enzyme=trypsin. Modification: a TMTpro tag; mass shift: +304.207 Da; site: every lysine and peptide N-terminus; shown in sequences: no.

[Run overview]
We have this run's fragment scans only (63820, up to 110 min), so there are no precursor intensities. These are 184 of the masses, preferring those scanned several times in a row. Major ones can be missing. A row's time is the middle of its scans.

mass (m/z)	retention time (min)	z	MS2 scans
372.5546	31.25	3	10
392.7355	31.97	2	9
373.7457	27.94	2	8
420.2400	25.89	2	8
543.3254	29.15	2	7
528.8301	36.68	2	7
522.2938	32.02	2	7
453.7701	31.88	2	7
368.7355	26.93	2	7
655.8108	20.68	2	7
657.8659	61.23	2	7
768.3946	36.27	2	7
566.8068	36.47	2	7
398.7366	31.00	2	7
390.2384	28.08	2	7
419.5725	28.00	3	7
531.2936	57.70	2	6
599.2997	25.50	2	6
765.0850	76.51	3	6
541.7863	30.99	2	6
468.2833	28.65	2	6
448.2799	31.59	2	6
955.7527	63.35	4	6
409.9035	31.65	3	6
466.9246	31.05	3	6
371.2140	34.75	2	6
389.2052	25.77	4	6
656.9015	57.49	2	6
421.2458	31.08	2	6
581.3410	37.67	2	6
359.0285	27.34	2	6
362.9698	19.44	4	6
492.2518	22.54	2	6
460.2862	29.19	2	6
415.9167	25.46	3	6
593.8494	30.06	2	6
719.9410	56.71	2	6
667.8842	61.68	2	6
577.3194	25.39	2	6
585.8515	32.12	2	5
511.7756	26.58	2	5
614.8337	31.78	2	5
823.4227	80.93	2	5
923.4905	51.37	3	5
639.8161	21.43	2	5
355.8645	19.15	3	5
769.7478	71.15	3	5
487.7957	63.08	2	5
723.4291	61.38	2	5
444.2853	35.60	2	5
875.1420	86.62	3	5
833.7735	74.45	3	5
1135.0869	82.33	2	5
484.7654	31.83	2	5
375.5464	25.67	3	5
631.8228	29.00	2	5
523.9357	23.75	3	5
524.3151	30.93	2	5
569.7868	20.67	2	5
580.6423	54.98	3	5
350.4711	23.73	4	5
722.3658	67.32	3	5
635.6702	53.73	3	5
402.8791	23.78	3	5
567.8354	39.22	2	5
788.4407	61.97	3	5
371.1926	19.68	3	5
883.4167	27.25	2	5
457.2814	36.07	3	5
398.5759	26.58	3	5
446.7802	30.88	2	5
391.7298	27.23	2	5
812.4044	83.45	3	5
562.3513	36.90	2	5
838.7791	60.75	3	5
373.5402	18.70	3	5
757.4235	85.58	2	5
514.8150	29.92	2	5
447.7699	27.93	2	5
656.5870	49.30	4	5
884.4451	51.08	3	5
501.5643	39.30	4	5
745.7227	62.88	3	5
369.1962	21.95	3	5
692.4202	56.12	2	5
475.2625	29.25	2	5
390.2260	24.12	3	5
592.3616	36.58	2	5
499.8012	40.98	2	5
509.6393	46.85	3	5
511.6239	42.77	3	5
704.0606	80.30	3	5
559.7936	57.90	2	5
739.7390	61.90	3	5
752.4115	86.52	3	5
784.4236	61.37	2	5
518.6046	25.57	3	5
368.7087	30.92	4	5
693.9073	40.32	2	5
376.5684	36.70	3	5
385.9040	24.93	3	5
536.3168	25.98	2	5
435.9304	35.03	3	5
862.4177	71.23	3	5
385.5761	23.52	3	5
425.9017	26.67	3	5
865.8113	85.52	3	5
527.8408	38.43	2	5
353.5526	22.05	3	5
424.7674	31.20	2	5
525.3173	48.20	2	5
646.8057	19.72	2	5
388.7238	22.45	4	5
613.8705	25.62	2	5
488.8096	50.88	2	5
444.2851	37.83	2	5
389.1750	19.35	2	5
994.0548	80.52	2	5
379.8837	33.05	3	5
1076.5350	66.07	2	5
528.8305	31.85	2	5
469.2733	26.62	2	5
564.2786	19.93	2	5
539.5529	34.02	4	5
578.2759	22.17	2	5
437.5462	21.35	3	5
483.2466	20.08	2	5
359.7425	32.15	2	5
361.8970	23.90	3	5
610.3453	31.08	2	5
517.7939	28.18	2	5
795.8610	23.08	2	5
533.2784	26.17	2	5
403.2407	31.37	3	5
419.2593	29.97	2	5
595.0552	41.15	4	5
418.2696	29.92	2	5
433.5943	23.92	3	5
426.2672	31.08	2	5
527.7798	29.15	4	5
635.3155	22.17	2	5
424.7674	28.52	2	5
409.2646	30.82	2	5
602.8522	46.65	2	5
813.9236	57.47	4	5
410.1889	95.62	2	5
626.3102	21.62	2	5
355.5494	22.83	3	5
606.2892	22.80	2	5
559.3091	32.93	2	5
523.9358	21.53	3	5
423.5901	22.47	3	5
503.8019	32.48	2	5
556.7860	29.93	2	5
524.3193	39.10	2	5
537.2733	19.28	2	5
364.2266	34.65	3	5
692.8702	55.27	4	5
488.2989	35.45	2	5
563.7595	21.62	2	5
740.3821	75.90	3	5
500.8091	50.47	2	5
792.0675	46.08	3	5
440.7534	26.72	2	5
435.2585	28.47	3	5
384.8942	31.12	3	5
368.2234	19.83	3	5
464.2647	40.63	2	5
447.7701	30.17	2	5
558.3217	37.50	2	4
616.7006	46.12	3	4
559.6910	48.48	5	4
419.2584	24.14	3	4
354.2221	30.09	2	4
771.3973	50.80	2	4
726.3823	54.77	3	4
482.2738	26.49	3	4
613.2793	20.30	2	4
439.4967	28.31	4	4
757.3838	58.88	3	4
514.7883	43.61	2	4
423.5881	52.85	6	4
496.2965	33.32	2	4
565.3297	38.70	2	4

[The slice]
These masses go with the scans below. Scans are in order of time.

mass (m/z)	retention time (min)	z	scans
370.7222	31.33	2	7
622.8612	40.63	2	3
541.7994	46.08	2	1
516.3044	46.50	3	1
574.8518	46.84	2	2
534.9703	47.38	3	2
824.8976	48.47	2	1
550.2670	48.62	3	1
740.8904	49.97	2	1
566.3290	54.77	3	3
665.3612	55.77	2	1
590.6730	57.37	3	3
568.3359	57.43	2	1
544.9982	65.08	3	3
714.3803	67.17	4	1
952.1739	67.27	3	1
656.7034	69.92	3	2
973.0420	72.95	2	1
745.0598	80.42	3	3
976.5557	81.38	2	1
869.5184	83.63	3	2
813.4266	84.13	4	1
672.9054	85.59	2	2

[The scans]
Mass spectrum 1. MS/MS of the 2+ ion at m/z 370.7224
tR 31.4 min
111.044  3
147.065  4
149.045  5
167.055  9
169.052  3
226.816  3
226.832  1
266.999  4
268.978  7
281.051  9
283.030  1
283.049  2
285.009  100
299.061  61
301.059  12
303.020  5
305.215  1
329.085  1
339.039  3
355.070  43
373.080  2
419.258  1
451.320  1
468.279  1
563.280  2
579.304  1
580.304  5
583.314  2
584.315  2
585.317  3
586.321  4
Candidates: unidentified

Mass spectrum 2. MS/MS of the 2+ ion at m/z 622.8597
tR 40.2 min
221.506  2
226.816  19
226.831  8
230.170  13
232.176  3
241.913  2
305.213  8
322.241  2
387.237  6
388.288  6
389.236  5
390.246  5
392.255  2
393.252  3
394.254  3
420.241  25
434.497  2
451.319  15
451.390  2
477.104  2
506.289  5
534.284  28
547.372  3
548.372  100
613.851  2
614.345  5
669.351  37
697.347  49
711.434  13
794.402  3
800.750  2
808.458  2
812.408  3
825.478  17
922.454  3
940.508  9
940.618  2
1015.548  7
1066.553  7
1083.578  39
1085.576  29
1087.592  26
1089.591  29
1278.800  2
Candidates: no confident match

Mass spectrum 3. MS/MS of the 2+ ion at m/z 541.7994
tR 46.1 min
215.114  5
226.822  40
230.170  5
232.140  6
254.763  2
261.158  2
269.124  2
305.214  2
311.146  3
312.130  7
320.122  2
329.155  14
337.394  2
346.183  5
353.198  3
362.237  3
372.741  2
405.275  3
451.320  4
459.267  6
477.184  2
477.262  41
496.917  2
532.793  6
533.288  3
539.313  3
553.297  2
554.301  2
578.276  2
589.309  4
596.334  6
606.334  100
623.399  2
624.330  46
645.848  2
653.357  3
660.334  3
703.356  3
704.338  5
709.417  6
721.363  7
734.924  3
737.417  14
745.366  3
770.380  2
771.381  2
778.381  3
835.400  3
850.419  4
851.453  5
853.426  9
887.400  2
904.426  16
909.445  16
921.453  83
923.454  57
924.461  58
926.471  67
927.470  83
Candidates:
  GDFINGR (98%)
Annotated peaks: 232.14 is y(2) | 346.18 is y(3) | 459.27 is y(4) | 606.33 is y(5) | 721.36 is y(6) | 362.24 is b(1) | 477.26 is b(2) | 624.33 is b(3) | 737.42 is b(4) | 851.45 is b(5) | 215.11 is y(2)-NH3 | 329.16 is y(3)-NH3 | 589.31 is y(5)-NH3 | 703.36 is y(6)-H2O | 704.34 is y(6)-NH3 | 596.33 is a(3) | 709.42 is a(4) | 532.79 is prec-H2O^2 | 533.29 is prec-NH3^2 | 305.21 is intact tag

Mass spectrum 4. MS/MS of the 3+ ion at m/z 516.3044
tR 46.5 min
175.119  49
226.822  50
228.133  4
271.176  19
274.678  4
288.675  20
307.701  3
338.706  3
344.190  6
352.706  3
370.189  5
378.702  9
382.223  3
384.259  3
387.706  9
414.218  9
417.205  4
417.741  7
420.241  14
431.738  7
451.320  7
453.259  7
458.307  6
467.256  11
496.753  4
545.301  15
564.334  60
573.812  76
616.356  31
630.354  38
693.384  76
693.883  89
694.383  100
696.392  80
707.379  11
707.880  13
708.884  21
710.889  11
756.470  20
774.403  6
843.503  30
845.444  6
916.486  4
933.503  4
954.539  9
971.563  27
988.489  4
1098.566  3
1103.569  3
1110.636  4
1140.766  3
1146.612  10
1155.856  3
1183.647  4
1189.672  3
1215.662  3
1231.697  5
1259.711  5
Candidates:
  DRQSAAVGGLIR (99%)
Annotated peaks: 175.12 is y(1) | 458.31 is y(4) | 307.70 is y(6)^2 | 756.47 is y(8) | 843.50 is y(9) | 971.56 is y(10) | 564.33 is y(11)^2 | 420.24 is b(1) | 288.68 is b(2)^2 | 352.71 is b(3)^2 | 431.74 is b(5)^2 | 933.50 is b(6) | 467.26 is b(6)^2 | 545.30 is b(8)^2 | 1146.61 is b(9) | 573.81 is b(9)^2 | 1259.71 is b(10) | 630.35 is b(10)^2 | 271.18 is y(2)-NH3 | 384.26 is y(3)-NH3 | 954.54 is y(10)-NH3 | 1110.64 is y(11)-NH3 | 344.19 is b(3)-NH3^2 | 774.40 is b(4)-NH3 | 387.71 is b(4)-NH3^2 | 845.44 is b(5)-NH3 | 916.49 is b(6)-NH3 | 228.13 is internal AVG

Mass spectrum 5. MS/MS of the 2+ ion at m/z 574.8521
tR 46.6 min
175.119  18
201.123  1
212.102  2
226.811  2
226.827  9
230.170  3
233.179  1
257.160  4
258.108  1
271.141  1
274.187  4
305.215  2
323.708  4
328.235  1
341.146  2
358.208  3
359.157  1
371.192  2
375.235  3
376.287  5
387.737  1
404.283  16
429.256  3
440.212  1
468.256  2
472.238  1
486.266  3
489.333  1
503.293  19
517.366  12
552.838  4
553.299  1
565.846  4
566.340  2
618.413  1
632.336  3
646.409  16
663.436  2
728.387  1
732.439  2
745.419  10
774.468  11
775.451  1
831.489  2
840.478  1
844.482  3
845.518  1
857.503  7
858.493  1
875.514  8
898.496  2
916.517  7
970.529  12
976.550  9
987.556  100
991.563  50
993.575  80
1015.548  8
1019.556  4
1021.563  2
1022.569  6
Candidates:
  VIEQTVR (99%)
Annotated peaks: 175.12 is y(1) | 274.19 is y(2) | 375.24 is y(3) | 503.29 is y(4) | 632.34 is y(5) | 745.42 is y(6) | 404.28 is b(1) | 517.37 is b(2) | 646.41 is b(3) | 774.47 is b(4) | 875.51 is b(5) | 257.16 is y(2)-NH3 | 358.21 is y(3)-NH3 | 486.27 is y(4)-NH3 | 728.39 is y(6)-NH3 | 857.50 is b(5)-H2O | 858.49 is b(5)-NH3 | 376.29 is a(1) | 618.41 is a(3) | 565.85 is prec-H2O^2 | 566.34 is prec-NH3^2 | 341.15 is internal EQT-H2O | 359.16 is internal EQT | 371.19 is internal IEQ | 472.24 is internal IEQT | 305.22 is intact tag

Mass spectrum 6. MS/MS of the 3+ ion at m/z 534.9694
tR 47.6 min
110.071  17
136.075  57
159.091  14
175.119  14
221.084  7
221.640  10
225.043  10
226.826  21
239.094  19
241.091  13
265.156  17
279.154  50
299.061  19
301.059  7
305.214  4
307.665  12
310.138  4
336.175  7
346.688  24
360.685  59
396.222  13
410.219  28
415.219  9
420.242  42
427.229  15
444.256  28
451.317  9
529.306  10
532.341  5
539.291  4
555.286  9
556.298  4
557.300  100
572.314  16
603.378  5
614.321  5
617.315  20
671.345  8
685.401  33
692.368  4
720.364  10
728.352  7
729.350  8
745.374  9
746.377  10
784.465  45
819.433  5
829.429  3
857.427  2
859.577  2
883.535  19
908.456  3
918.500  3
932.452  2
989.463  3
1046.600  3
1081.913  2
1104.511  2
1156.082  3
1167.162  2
Candidates:
  DHYVVIQPTAR (99%)
Annotated peaks: 175.12 is y(1) | 444.26 is y(4) | 572.31 is y(5) | 685.40 is y(6) | 784.47 is y(7) | 883.54 is y(8) | 1046.60 is y(9) | 420.24 is b(1) | 557.30 is b(2) | 279.15 is b(2)^2 | 720.36 is b(3) | 360.69 is b(3)^2 | 819.43 is b(4) | 410.22 is b(4)^2 | 918.50 is b(5) | 427.23 is y(4)-NH3 | 555.29 is y(5)-NH3 | 539.29 is b(2)-H2O | 529.31 is a(2) | 692.37 is a(3) | 110.07 is imm. H | 136.08 is imm. Y | 305.21 is intact tag
Likely interfering peptide: HGDGWQGWQAR (3+, m/z 534.60): 614.32 is b(3) | 617.32 is y(5) | 671.35 is b(4) | 745.37 is y(6) | 857.43 is b(5)

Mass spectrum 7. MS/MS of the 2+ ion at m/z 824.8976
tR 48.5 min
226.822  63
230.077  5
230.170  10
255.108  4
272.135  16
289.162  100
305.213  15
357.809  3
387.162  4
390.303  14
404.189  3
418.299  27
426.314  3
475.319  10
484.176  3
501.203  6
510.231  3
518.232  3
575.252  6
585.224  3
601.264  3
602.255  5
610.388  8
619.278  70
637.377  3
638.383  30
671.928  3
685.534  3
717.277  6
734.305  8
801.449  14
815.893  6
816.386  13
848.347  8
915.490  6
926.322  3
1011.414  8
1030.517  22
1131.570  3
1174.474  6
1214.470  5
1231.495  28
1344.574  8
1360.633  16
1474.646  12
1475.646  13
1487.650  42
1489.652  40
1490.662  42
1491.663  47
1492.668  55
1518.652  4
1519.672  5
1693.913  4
Candidates:
  LGYYNDTNDNR (99%)
Annotated peaks: 289.16 is y(2) | 404.19 is y(3) | 518.23 is y(4) | 619.28 is y(5) | 734.31 is y(6) | 848.35 is y(7) | 1011.41 is y(8) | 1174.47 is y(9) | 1231.50 is y(10) | 418.30 is b(1) | 475.32 is b(2) | 638.38 is b(3) | 801.45 is b(4) | 915.49 is b(5) | 1030.52 is b(6) | 1131.57 is b(7) | 1360.63 is b(9) | 272.14 is y(2)-NH3 | 387.16 is y(3)-NH3 | 501.20 is y(4)-NH3 | 601.26 is y(5)-H2O | 602.26 is y(5)-NH3 | 717.28 is y(6)-NH3 | 1214.47 is y(10)-NH3 | 390.30 is a(1) | 610.39 is a(3) | 815.89 is prec-H2O^2 | 816.39 is prec-NH3^2 | 230.08 is internal ND | 305.21 is intact tag

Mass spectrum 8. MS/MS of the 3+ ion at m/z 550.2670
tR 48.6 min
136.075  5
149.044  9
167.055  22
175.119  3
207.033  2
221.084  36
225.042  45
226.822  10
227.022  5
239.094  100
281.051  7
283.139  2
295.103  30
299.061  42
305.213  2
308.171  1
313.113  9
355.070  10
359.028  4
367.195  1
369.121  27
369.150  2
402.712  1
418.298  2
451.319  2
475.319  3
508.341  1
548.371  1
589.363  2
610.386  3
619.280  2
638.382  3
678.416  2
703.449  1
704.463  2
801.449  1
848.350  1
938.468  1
The same neutral mass as scan 7, in a different charge state and at about the same time. The peaks in common include that scan's b(1), b(2), b(3), b(4), y(5) and y(7).
Candidates:
  LGYYNDTNDNR (90%)
Annotated peaks: 175.12 is y(1) | 619.28 is y(5) | 848.35 is y(7) | 418.30 is b(1) | 475.32 is b(2) | 638.38 is b(3) | 801.45 is b(4) | 610.39 is a(3) | 136.08 is imm. Y | 305.21 is intact tag

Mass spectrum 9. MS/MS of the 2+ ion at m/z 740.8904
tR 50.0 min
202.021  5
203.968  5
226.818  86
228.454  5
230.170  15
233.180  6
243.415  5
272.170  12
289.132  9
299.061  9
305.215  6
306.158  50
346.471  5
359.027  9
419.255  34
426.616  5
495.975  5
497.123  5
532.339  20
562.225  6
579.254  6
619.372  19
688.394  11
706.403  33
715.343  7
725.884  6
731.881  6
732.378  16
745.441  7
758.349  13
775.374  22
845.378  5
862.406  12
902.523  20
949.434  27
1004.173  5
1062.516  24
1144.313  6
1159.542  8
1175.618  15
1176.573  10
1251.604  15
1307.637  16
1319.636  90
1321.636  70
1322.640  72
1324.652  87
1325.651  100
Candidates:
  NISSPVGSEMR (99%)
Annotated peaks: 306.16 is y(2) | 579.25 is y(5) | 775.37 is y(7) | 862.41 is y(8) | 949.43 is y(9) | 1062.52 is y(10) | 419.26 is b(1) | 532.34 is b(2) | 619.37 is b(3) | 706.40 is b(4) | 902.52 is b(6) | 1175.62 is b(9) | 289.13 is y(2)-NH3 | 562.23 is y(5)-NH3 | 758.35 is y(7)-NH3 | 845.38 is y(8)-NH3 | 688.39 is b(4)-H2O | 731.88 is prec-H2O^2 | 732.38 is prec-NH3^2 | 305.22 is intact tag

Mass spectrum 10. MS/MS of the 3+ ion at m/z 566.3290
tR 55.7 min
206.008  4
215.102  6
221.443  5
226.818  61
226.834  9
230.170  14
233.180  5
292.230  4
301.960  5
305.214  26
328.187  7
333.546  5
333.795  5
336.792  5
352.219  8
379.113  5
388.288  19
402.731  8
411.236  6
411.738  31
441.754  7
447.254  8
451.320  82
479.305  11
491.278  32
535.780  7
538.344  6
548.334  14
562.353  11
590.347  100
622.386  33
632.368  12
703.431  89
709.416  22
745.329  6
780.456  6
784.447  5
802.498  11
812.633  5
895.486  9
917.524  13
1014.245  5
Candidates:
  GEVLVDASGNK (99%)
Annotated peaks: 451.32 is y(1) | 622.39 is y(3) | 709.42 is y(4) | 780.46 is y(5) | 895.49 is y(6) | 491.28 is b(2) | 590.35 is b(3) | 703.43 is b(4) | 802.50 is b(5) | 917.52 is b(6) | 548.33 is y(2)-NH3 | 562.35 is a(3) | 215.10 is internal VD | 328.19 is internal LVD | 305.21 is intact tag

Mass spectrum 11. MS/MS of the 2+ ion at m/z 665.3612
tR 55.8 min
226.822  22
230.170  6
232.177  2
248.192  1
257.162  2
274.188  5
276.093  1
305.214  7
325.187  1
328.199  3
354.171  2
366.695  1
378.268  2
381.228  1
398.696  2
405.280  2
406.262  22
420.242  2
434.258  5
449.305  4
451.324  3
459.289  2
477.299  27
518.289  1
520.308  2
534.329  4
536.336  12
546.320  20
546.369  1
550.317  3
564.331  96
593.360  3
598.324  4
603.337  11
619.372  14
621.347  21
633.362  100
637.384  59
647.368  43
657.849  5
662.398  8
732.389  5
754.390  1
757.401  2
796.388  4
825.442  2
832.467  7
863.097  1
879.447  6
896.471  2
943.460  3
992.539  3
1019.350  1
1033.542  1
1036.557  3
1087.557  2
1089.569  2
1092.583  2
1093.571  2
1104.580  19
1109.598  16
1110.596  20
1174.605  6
Candidates:
  EGSM[+15.9949]AFLVR (90%)
Annotated peaks: 274.19 is y(2) | 896.47 is y(8) | 434.26 is b(1) | 796.39 is b(5) | 943.46 is b(6) | 257.16 is y(2)-NH3 | 832.47 is y(8)-CH4SO | 879.45 is y(8)-NH3 | 732.39 is b(5)-CH4SO | 992.54 is b(7)-CH4SO | 406.26 is a(1) | 550.32 is a(3) | 633.36 is prec-CH4SO^2 | 305.21 is intact tag

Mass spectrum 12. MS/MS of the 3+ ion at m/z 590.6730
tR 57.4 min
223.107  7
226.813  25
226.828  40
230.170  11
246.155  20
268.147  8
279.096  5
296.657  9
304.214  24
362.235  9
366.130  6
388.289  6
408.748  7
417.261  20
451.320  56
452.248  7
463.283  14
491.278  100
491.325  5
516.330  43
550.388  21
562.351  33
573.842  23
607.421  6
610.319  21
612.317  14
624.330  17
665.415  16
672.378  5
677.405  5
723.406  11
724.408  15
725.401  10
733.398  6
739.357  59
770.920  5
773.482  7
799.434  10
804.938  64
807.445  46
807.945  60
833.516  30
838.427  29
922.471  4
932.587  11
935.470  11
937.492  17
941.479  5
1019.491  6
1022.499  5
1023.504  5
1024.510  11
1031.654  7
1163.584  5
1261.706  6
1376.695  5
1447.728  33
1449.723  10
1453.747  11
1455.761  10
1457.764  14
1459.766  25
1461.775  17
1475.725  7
Candidates:
  GFDDVVPEKR (99%)
Annotated peaks: 607.42 is y(2) | 304.21 is y(2)^2 | 833.52 is y(4) | 417.26 is y(4)^2 | 932.59 is y(5) | 1031.65 is y(6) | 516.33 is y(6)^2 | 573.84 is y(7)^2 | 1261.71 is y(8) | 362.24 is b(1) | 624.33 is b(3) | 739.36 is b(4) | 838.43 is b(5) | 937.49 is b(6) | 1163.58 is b(8) | 408.75 is y(4)-NH3^2

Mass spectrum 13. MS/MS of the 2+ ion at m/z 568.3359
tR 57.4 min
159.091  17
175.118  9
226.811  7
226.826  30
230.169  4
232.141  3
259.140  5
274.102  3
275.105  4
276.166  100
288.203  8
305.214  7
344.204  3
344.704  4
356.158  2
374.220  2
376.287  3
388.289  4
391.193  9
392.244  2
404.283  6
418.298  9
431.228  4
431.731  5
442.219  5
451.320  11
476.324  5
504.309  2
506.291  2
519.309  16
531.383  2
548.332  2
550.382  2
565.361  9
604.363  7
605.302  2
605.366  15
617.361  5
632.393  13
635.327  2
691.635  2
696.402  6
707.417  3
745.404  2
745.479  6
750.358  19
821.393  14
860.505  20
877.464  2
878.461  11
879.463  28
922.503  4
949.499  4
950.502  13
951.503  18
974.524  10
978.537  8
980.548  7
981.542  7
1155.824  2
Candidates:
  VDLIN[+0.9840]TR (99%)
Annotated peaks: 175.12 is y(1) | 276.17 is y(2) | 391.19 is y(3) | 617.36 is y(5) | 404.28 is b(1) | 519.31 is b(2) | 632.39 is b(3) | 745.48 is b(4) | 860.51 is b(5) | 259.14 is y(2)-NH3 | 376.29 is a(1) | 305.21 is intact tag

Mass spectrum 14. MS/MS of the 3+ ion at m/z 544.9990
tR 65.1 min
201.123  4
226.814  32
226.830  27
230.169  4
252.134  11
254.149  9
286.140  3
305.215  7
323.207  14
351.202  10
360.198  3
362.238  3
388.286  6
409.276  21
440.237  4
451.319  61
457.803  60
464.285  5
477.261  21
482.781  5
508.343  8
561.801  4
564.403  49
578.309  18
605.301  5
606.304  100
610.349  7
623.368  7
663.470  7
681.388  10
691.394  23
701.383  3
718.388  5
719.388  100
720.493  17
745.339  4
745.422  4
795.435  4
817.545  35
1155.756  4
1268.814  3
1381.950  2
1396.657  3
Candidates:
  GDELPPGVIK (99%)
Annotated peaks: 451.32 is y(1) | 564.40 is y(2) | 663.47 is y(3) | 720.49 is y(4) | 817.55 is y(5) | 409.28 is y(5)^2 | 457.80 is y(6)^2 | 362.24 is b(1) | 477.26 is b(2) | 606.30 is b(3) | 719.39 is b(4) | 701.38 is b(4)-H2O | 578.31 is a(3) | 691.39 is a(4) | 252.13 is internal PPG | 254.15 is internal PGV | 351.20 is internal PPGV | 464.29 is internal PPGVI | 305.22 is intact tag

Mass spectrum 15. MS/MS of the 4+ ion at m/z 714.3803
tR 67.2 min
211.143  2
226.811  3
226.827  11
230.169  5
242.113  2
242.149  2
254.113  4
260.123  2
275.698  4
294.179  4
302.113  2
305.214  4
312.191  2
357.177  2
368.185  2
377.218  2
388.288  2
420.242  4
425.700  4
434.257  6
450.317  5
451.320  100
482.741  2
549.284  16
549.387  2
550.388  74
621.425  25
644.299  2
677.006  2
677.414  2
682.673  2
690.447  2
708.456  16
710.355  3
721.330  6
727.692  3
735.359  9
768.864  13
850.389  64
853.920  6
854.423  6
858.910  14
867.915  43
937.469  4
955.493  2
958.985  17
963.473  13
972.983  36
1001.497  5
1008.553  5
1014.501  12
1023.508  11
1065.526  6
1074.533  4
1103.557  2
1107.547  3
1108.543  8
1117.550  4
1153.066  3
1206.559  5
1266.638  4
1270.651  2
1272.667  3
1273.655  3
Candidates:
  EDWDLQDSSRPTPLTTSAVK (99%)
Annotated peaks: 451.32 is y(1) | 550.39 is y(2) | 275.70 is y(2)^2 | 621.43 is y(3) | 708.46 is y(4) | 434.26 is b(1) | 549.28 is b(2) | 735.36 is b(3) | 850.39 is b(4) | 963.47 is b(5) | 1206.56 is b(7) | 768.86 is b(10)^2 | 867.92 is b(12)^2 | 972.98 is b(14)^2 | 1023.51 is b(15)^2 | 1117.55 is b(17)^2 | 1153.07 is b(18)^2 | 690.45 is y(4)-H2O | 858.91 is b(12)-H2O^2 | 1014.50 is b(15)-H2O^2 | 1065.53 is b(16)-NH3^2 | 1108.54 is b(17)-H2O^2 | 211.14 is internal PL | 242.11 is internal TSA-H2O | 242.15 is internal LQ | 260.12 is internal TSA | 294.18 is internal TPL-H2O | 302.11 is internal DW | 312.19 is internal TPL | 357.18 is internal DLQ | 305.21 is intact tag

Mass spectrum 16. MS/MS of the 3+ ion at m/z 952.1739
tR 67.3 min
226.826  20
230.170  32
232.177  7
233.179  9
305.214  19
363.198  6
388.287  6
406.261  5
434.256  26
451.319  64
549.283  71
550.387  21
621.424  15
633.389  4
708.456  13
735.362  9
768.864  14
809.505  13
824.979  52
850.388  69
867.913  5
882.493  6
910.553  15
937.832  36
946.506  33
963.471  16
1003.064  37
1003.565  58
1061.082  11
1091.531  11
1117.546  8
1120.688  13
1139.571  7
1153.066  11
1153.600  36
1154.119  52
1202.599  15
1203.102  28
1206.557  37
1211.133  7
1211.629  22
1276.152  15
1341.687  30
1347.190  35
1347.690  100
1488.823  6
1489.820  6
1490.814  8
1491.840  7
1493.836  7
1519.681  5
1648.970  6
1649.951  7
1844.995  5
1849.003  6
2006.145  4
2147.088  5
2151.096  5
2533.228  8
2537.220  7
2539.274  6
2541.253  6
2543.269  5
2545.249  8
The same neutral mass as scan 15, at another charge and at about the same time. Recurring here: that scan's b(10)^2, b(12)^2, b(17)^2, b(18)^2, y(1), y(2), y(3) and y(4).
Candidates:
  EDWDLQDSSRPTPLTTSAVK (99%)
Annotated peaks: 451.32 is y(1) | 550.39 is y(2) | 621.42 is y(3) | 708.46 is y(4) | 809.51 is y(5) | 910.55 is y(6) | 1120.69 is y(8) | 824.98 is y(13)^2 | 882.49 is y(14)^2 | 1003.06 is y(16)^2 | 1211.13 is y(19)^2 | 434.26 is b(1) | 549.28 is b(2) | 735.36 is b(3) | 850.39 is b(4) | 963.47 is b(5) | 1091.53 is b(6) | 1206.56 is b(7) | 768.86 is b(10)^2 | 867.91 is b(12)^2 | 1117.55 is b(17)^2 | 1153.07 is b(18)^2 | 1202.60 is b(19)^2 | 406.26 is a(1) | 305.21 is intact tag | 1003.57 is y(16)^2 isotope | 1203.10 is b(19)^2 isotope

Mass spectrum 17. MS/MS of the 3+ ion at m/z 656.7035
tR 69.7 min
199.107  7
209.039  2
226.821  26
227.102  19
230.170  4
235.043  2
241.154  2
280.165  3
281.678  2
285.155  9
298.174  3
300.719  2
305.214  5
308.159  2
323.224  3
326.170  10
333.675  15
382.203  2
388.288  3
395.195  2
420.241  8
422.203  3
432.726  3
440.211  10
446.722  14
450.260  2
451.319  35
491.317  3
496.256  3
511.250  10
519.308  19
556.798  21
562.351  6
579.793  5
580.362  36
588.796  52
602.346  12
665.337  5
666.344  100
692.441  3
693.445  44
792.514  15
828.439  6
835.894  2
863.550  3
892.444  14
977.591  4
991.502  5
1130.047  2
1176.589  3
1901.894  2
Candidates:
  DVM[+15.9949]PEVNAVLEK (99%)
Annotated peaks: 451.32 is y(1) | 580.36 is y(2) | 693.45 is y(3) | 792.51 is y(4) | 863.55 is y(5) | 977.59 is y(6) | 420.24 is b(1) | 519.31 is b(2) | 666.34 is b(3) | 892.44 is b(5) | 991.50 is b(6) | 1176.59 is b(8) | 562.35 is y(2)-H2O | 281.68 is y(2)-H2O^2 | 602.35 is b(3)-CH4SO | 828.44 is b(5)-CH4SO | 491.32 is a(2) | 199.11 is internal PE-CO | 227.10 is internal PE | 285.16 is internal VNA | 308.16 is internal PEV-H2O | 326.17 is internal PEV | 440.21 is internal PEVN | 511.25 is internal PEVNA | 305.21 is intact tag

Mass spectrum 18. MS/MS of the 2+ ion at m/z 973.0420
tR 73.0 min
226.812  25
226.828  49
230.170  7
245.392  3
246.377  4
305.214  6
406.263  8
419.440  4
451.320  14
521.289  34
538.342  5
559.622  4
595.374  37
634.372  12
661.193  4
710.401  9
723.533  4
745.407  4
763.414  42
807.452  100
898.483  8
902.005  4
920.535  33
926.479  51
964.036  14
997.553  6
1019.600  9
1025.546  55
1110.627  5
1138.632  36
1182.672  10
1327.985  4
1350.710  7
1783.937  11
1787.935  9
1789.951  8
Candidates:
  TDLEYVLPDGSK (99%)
Annotated peaks: 451.32 is y(1) | 595.37 is y(3) | 710.40 is y(4) | 807.45 is y(5) | 920.54 is y(6) | 1019.60 is y(7) | 1182.67 is y(8) | 406.26 is b(1) | 521.29 is b(2) | 634.37 is b(3) | 763.41 is b(4) | 926.48 is b(5) | 1025.55 is b(6) | 1138.63 is b(7) | 1350.71 is b(9) | 745.41 is b(4)-H2O | 898.48 is a(5) | 997.55 is a(6) | 964.04 is prec-H2O^2 | 305.21 is intact tag

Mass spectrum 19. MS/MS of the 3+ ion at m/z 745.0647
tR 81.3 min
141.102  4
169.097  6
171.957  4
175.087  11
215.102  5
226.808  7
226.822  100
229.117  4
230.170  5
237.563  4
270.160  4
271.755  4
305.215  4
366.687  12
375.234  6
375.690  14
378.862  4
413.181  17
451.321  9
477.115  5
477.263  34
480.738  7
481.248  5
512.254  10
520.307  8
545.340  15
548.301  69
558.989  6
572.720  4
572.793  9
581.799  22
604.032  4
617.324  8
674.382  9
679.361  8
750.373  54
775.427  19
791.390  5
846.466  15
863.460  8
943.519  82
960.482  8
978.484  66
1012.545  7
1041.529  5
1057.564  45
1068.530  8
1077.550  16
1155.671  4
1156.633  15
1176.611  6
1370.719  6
Candidates:
  GDAW[+15.9949]IDVVNPATEAVISR (90%)
Annotated peaks: 375.23 is y(3) | 545.34 is y(5) | 674.38 is y(6) | 775.43 is y(7) | 846.47 is y(8) | 943.52 is y(9) | 1057.56 is y(10) | 1156.63 is y(11) | 1370.72 is y(13) | 477.26 is b(2) | 548.30 is b(3) | 750.37 is b(4) | 863.46 is b(5) | 978.48 is b(6) | 1077.55 is b(7) | 1176.61 is b(8) | 960.48 is b(6)-H2O | 520.31 is a(3) | 141.10 is internal PA-CO | 169.10 is internal PA | 215.10 is internal DV | 229.12 is internal ID | 305.22 is intact tag

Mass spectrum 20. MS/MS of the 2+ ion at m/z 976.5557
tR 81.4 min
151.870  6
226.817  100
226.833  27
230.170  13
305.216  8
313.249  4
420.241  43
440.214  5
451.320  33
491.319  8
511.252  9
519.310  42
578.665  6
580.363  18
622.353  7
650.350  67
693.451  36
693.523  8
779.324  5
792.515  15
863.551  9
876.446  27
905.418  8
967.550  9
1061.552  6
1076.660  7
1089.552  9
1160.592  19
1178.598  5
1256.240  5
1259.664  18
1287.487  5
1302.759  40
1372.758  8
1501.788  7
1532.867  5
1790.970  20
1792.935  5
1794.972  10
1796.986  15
Relative to scan 17, this peptide measures about 15.99 Da lighter. The peaks in common include that scan's b(1), b(2), y(1), y(2), y(3), y(4) and y(5). Shifted by that mass: scan 17's b(3) to 650.35, b(5) to 876.45, b(8) to 1160.59.
Candidates:
  DVMPEVNAVLEK (99%)
Annotated peaks: 451.32 is y(1) | 580.36 is y(2) | 693.45 is y(3) | 792.52 is y(4) | 863.55 is y(5) | 1076.66 is y(7) | 1302.76 is y(9) | 1532.87 is y(11) | 420.24 is b(1) | 519.31 is b(2) | 650.35 is b(3) | 876.45 is b(5) | 1089.55 is b(7) | 1160.59 is b(8) | 1259.66 is b(9) | 1372.76 is b(10) | 1501.79 is b(11) | 491.32 is a(2) | 622.35 is a(3) | 967.55 is prec-H2O^2 | 440.21 is internal PEVN | 511.25 is internal PEVNA | 305.22 is intact tag

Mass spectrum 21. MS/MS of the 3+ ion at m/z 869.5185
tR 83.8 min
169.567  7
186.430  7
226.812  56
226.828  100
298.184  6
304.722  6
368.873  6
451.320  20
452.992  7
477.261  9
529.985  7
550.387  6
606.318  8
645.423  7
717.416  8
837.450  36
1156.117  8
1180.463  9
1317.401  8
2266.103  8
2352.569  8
Candidates: unidentified

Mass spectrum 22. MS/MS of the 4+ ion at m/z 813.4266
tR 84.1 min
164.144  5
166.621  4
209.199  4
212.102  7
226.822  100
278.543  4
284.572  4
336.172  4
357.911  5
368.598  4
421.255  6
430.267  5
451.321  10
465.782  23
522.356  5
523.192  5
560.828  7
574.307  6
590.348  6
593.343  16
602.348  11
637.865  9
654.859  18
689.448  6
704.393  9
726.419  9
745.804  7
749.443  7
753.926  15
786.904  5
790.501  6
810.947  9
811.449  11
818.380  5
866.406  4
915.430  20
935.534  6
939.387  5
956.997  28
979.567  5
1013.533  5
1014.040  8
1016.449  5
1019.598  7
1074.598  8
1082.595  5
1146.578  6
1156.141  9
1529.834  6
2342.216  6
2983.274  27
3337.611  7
Candidates:
  GLDIEELPHVVNYELPNVPEDYVHR (90%)
Annotated peaks: 574.31 is y(4) | 818.38 is y(6) | 915.43 is y(7) | 590.35 is b(3) | 1074.60 is b(7) | 654.86 is b(9)^2 | 704.39 is b(10)^2 | 753.93 is b(11)^2 | 810.95 is b(12)^2 | 957.00 is b(14)^2 | 1013.53 is b(15)^2 | 811.45 is b(12)^2 isotope | 1014.04 is b(15)^2 isotope

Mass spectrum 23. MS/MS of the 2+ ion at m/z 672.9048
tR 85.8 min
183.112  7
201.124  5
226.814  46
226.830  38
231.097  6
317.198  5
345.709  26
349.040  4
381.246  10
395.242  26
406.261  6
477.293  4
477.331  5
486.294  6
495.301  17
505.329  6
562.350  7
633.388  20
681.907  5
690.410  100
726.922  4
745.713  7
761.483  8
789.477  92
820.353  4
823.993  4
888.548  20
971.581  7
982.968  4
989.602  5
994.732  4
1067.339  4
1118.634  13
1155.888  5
Candidates: unassigned

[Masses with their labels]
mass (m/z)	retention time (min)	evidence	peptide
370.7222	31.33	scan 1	unknown
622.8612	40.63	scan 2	unknown
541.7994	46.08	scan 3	GDFINGR
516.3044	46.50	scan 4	DRQSAAVGGLIR
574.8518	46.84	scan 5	VIEQTVR
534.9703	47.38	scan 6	DHYVVIQPTAR
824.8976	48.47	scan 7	LGYYNDTNDNR
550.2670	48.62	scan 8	LGYYNDTNDNR
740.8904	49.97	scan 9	NISSPVGSEMR
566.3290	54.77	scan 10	GEVLVDASGNK
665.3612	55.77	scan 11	EGSM[+15.9949]AFLVR
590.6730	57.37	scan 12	GFDDVVPEKR
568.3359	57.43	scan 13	VDLIN[+0.9840]TR
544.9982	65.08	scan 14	GDELPPGVIK
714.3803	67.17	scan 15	EDWDLQDSSRPTPLTTSAVK
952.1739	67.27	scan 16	EDWDLQDSSRPTPLTTSAVK
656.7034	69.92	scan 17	DVM[+15.9949]PEVNAVLEK
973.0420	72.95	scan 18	TDLEYVLPDGSK
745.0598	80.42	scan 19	GDAW[+15.9949]IDVVNPATEAVISR
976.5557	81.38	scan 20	DVMPEVNAVLEK
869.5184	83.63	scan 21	unknown
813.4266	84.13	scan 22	GLDIEELPHVVNYELPNVPEDYVHR
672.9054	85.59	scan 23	unknown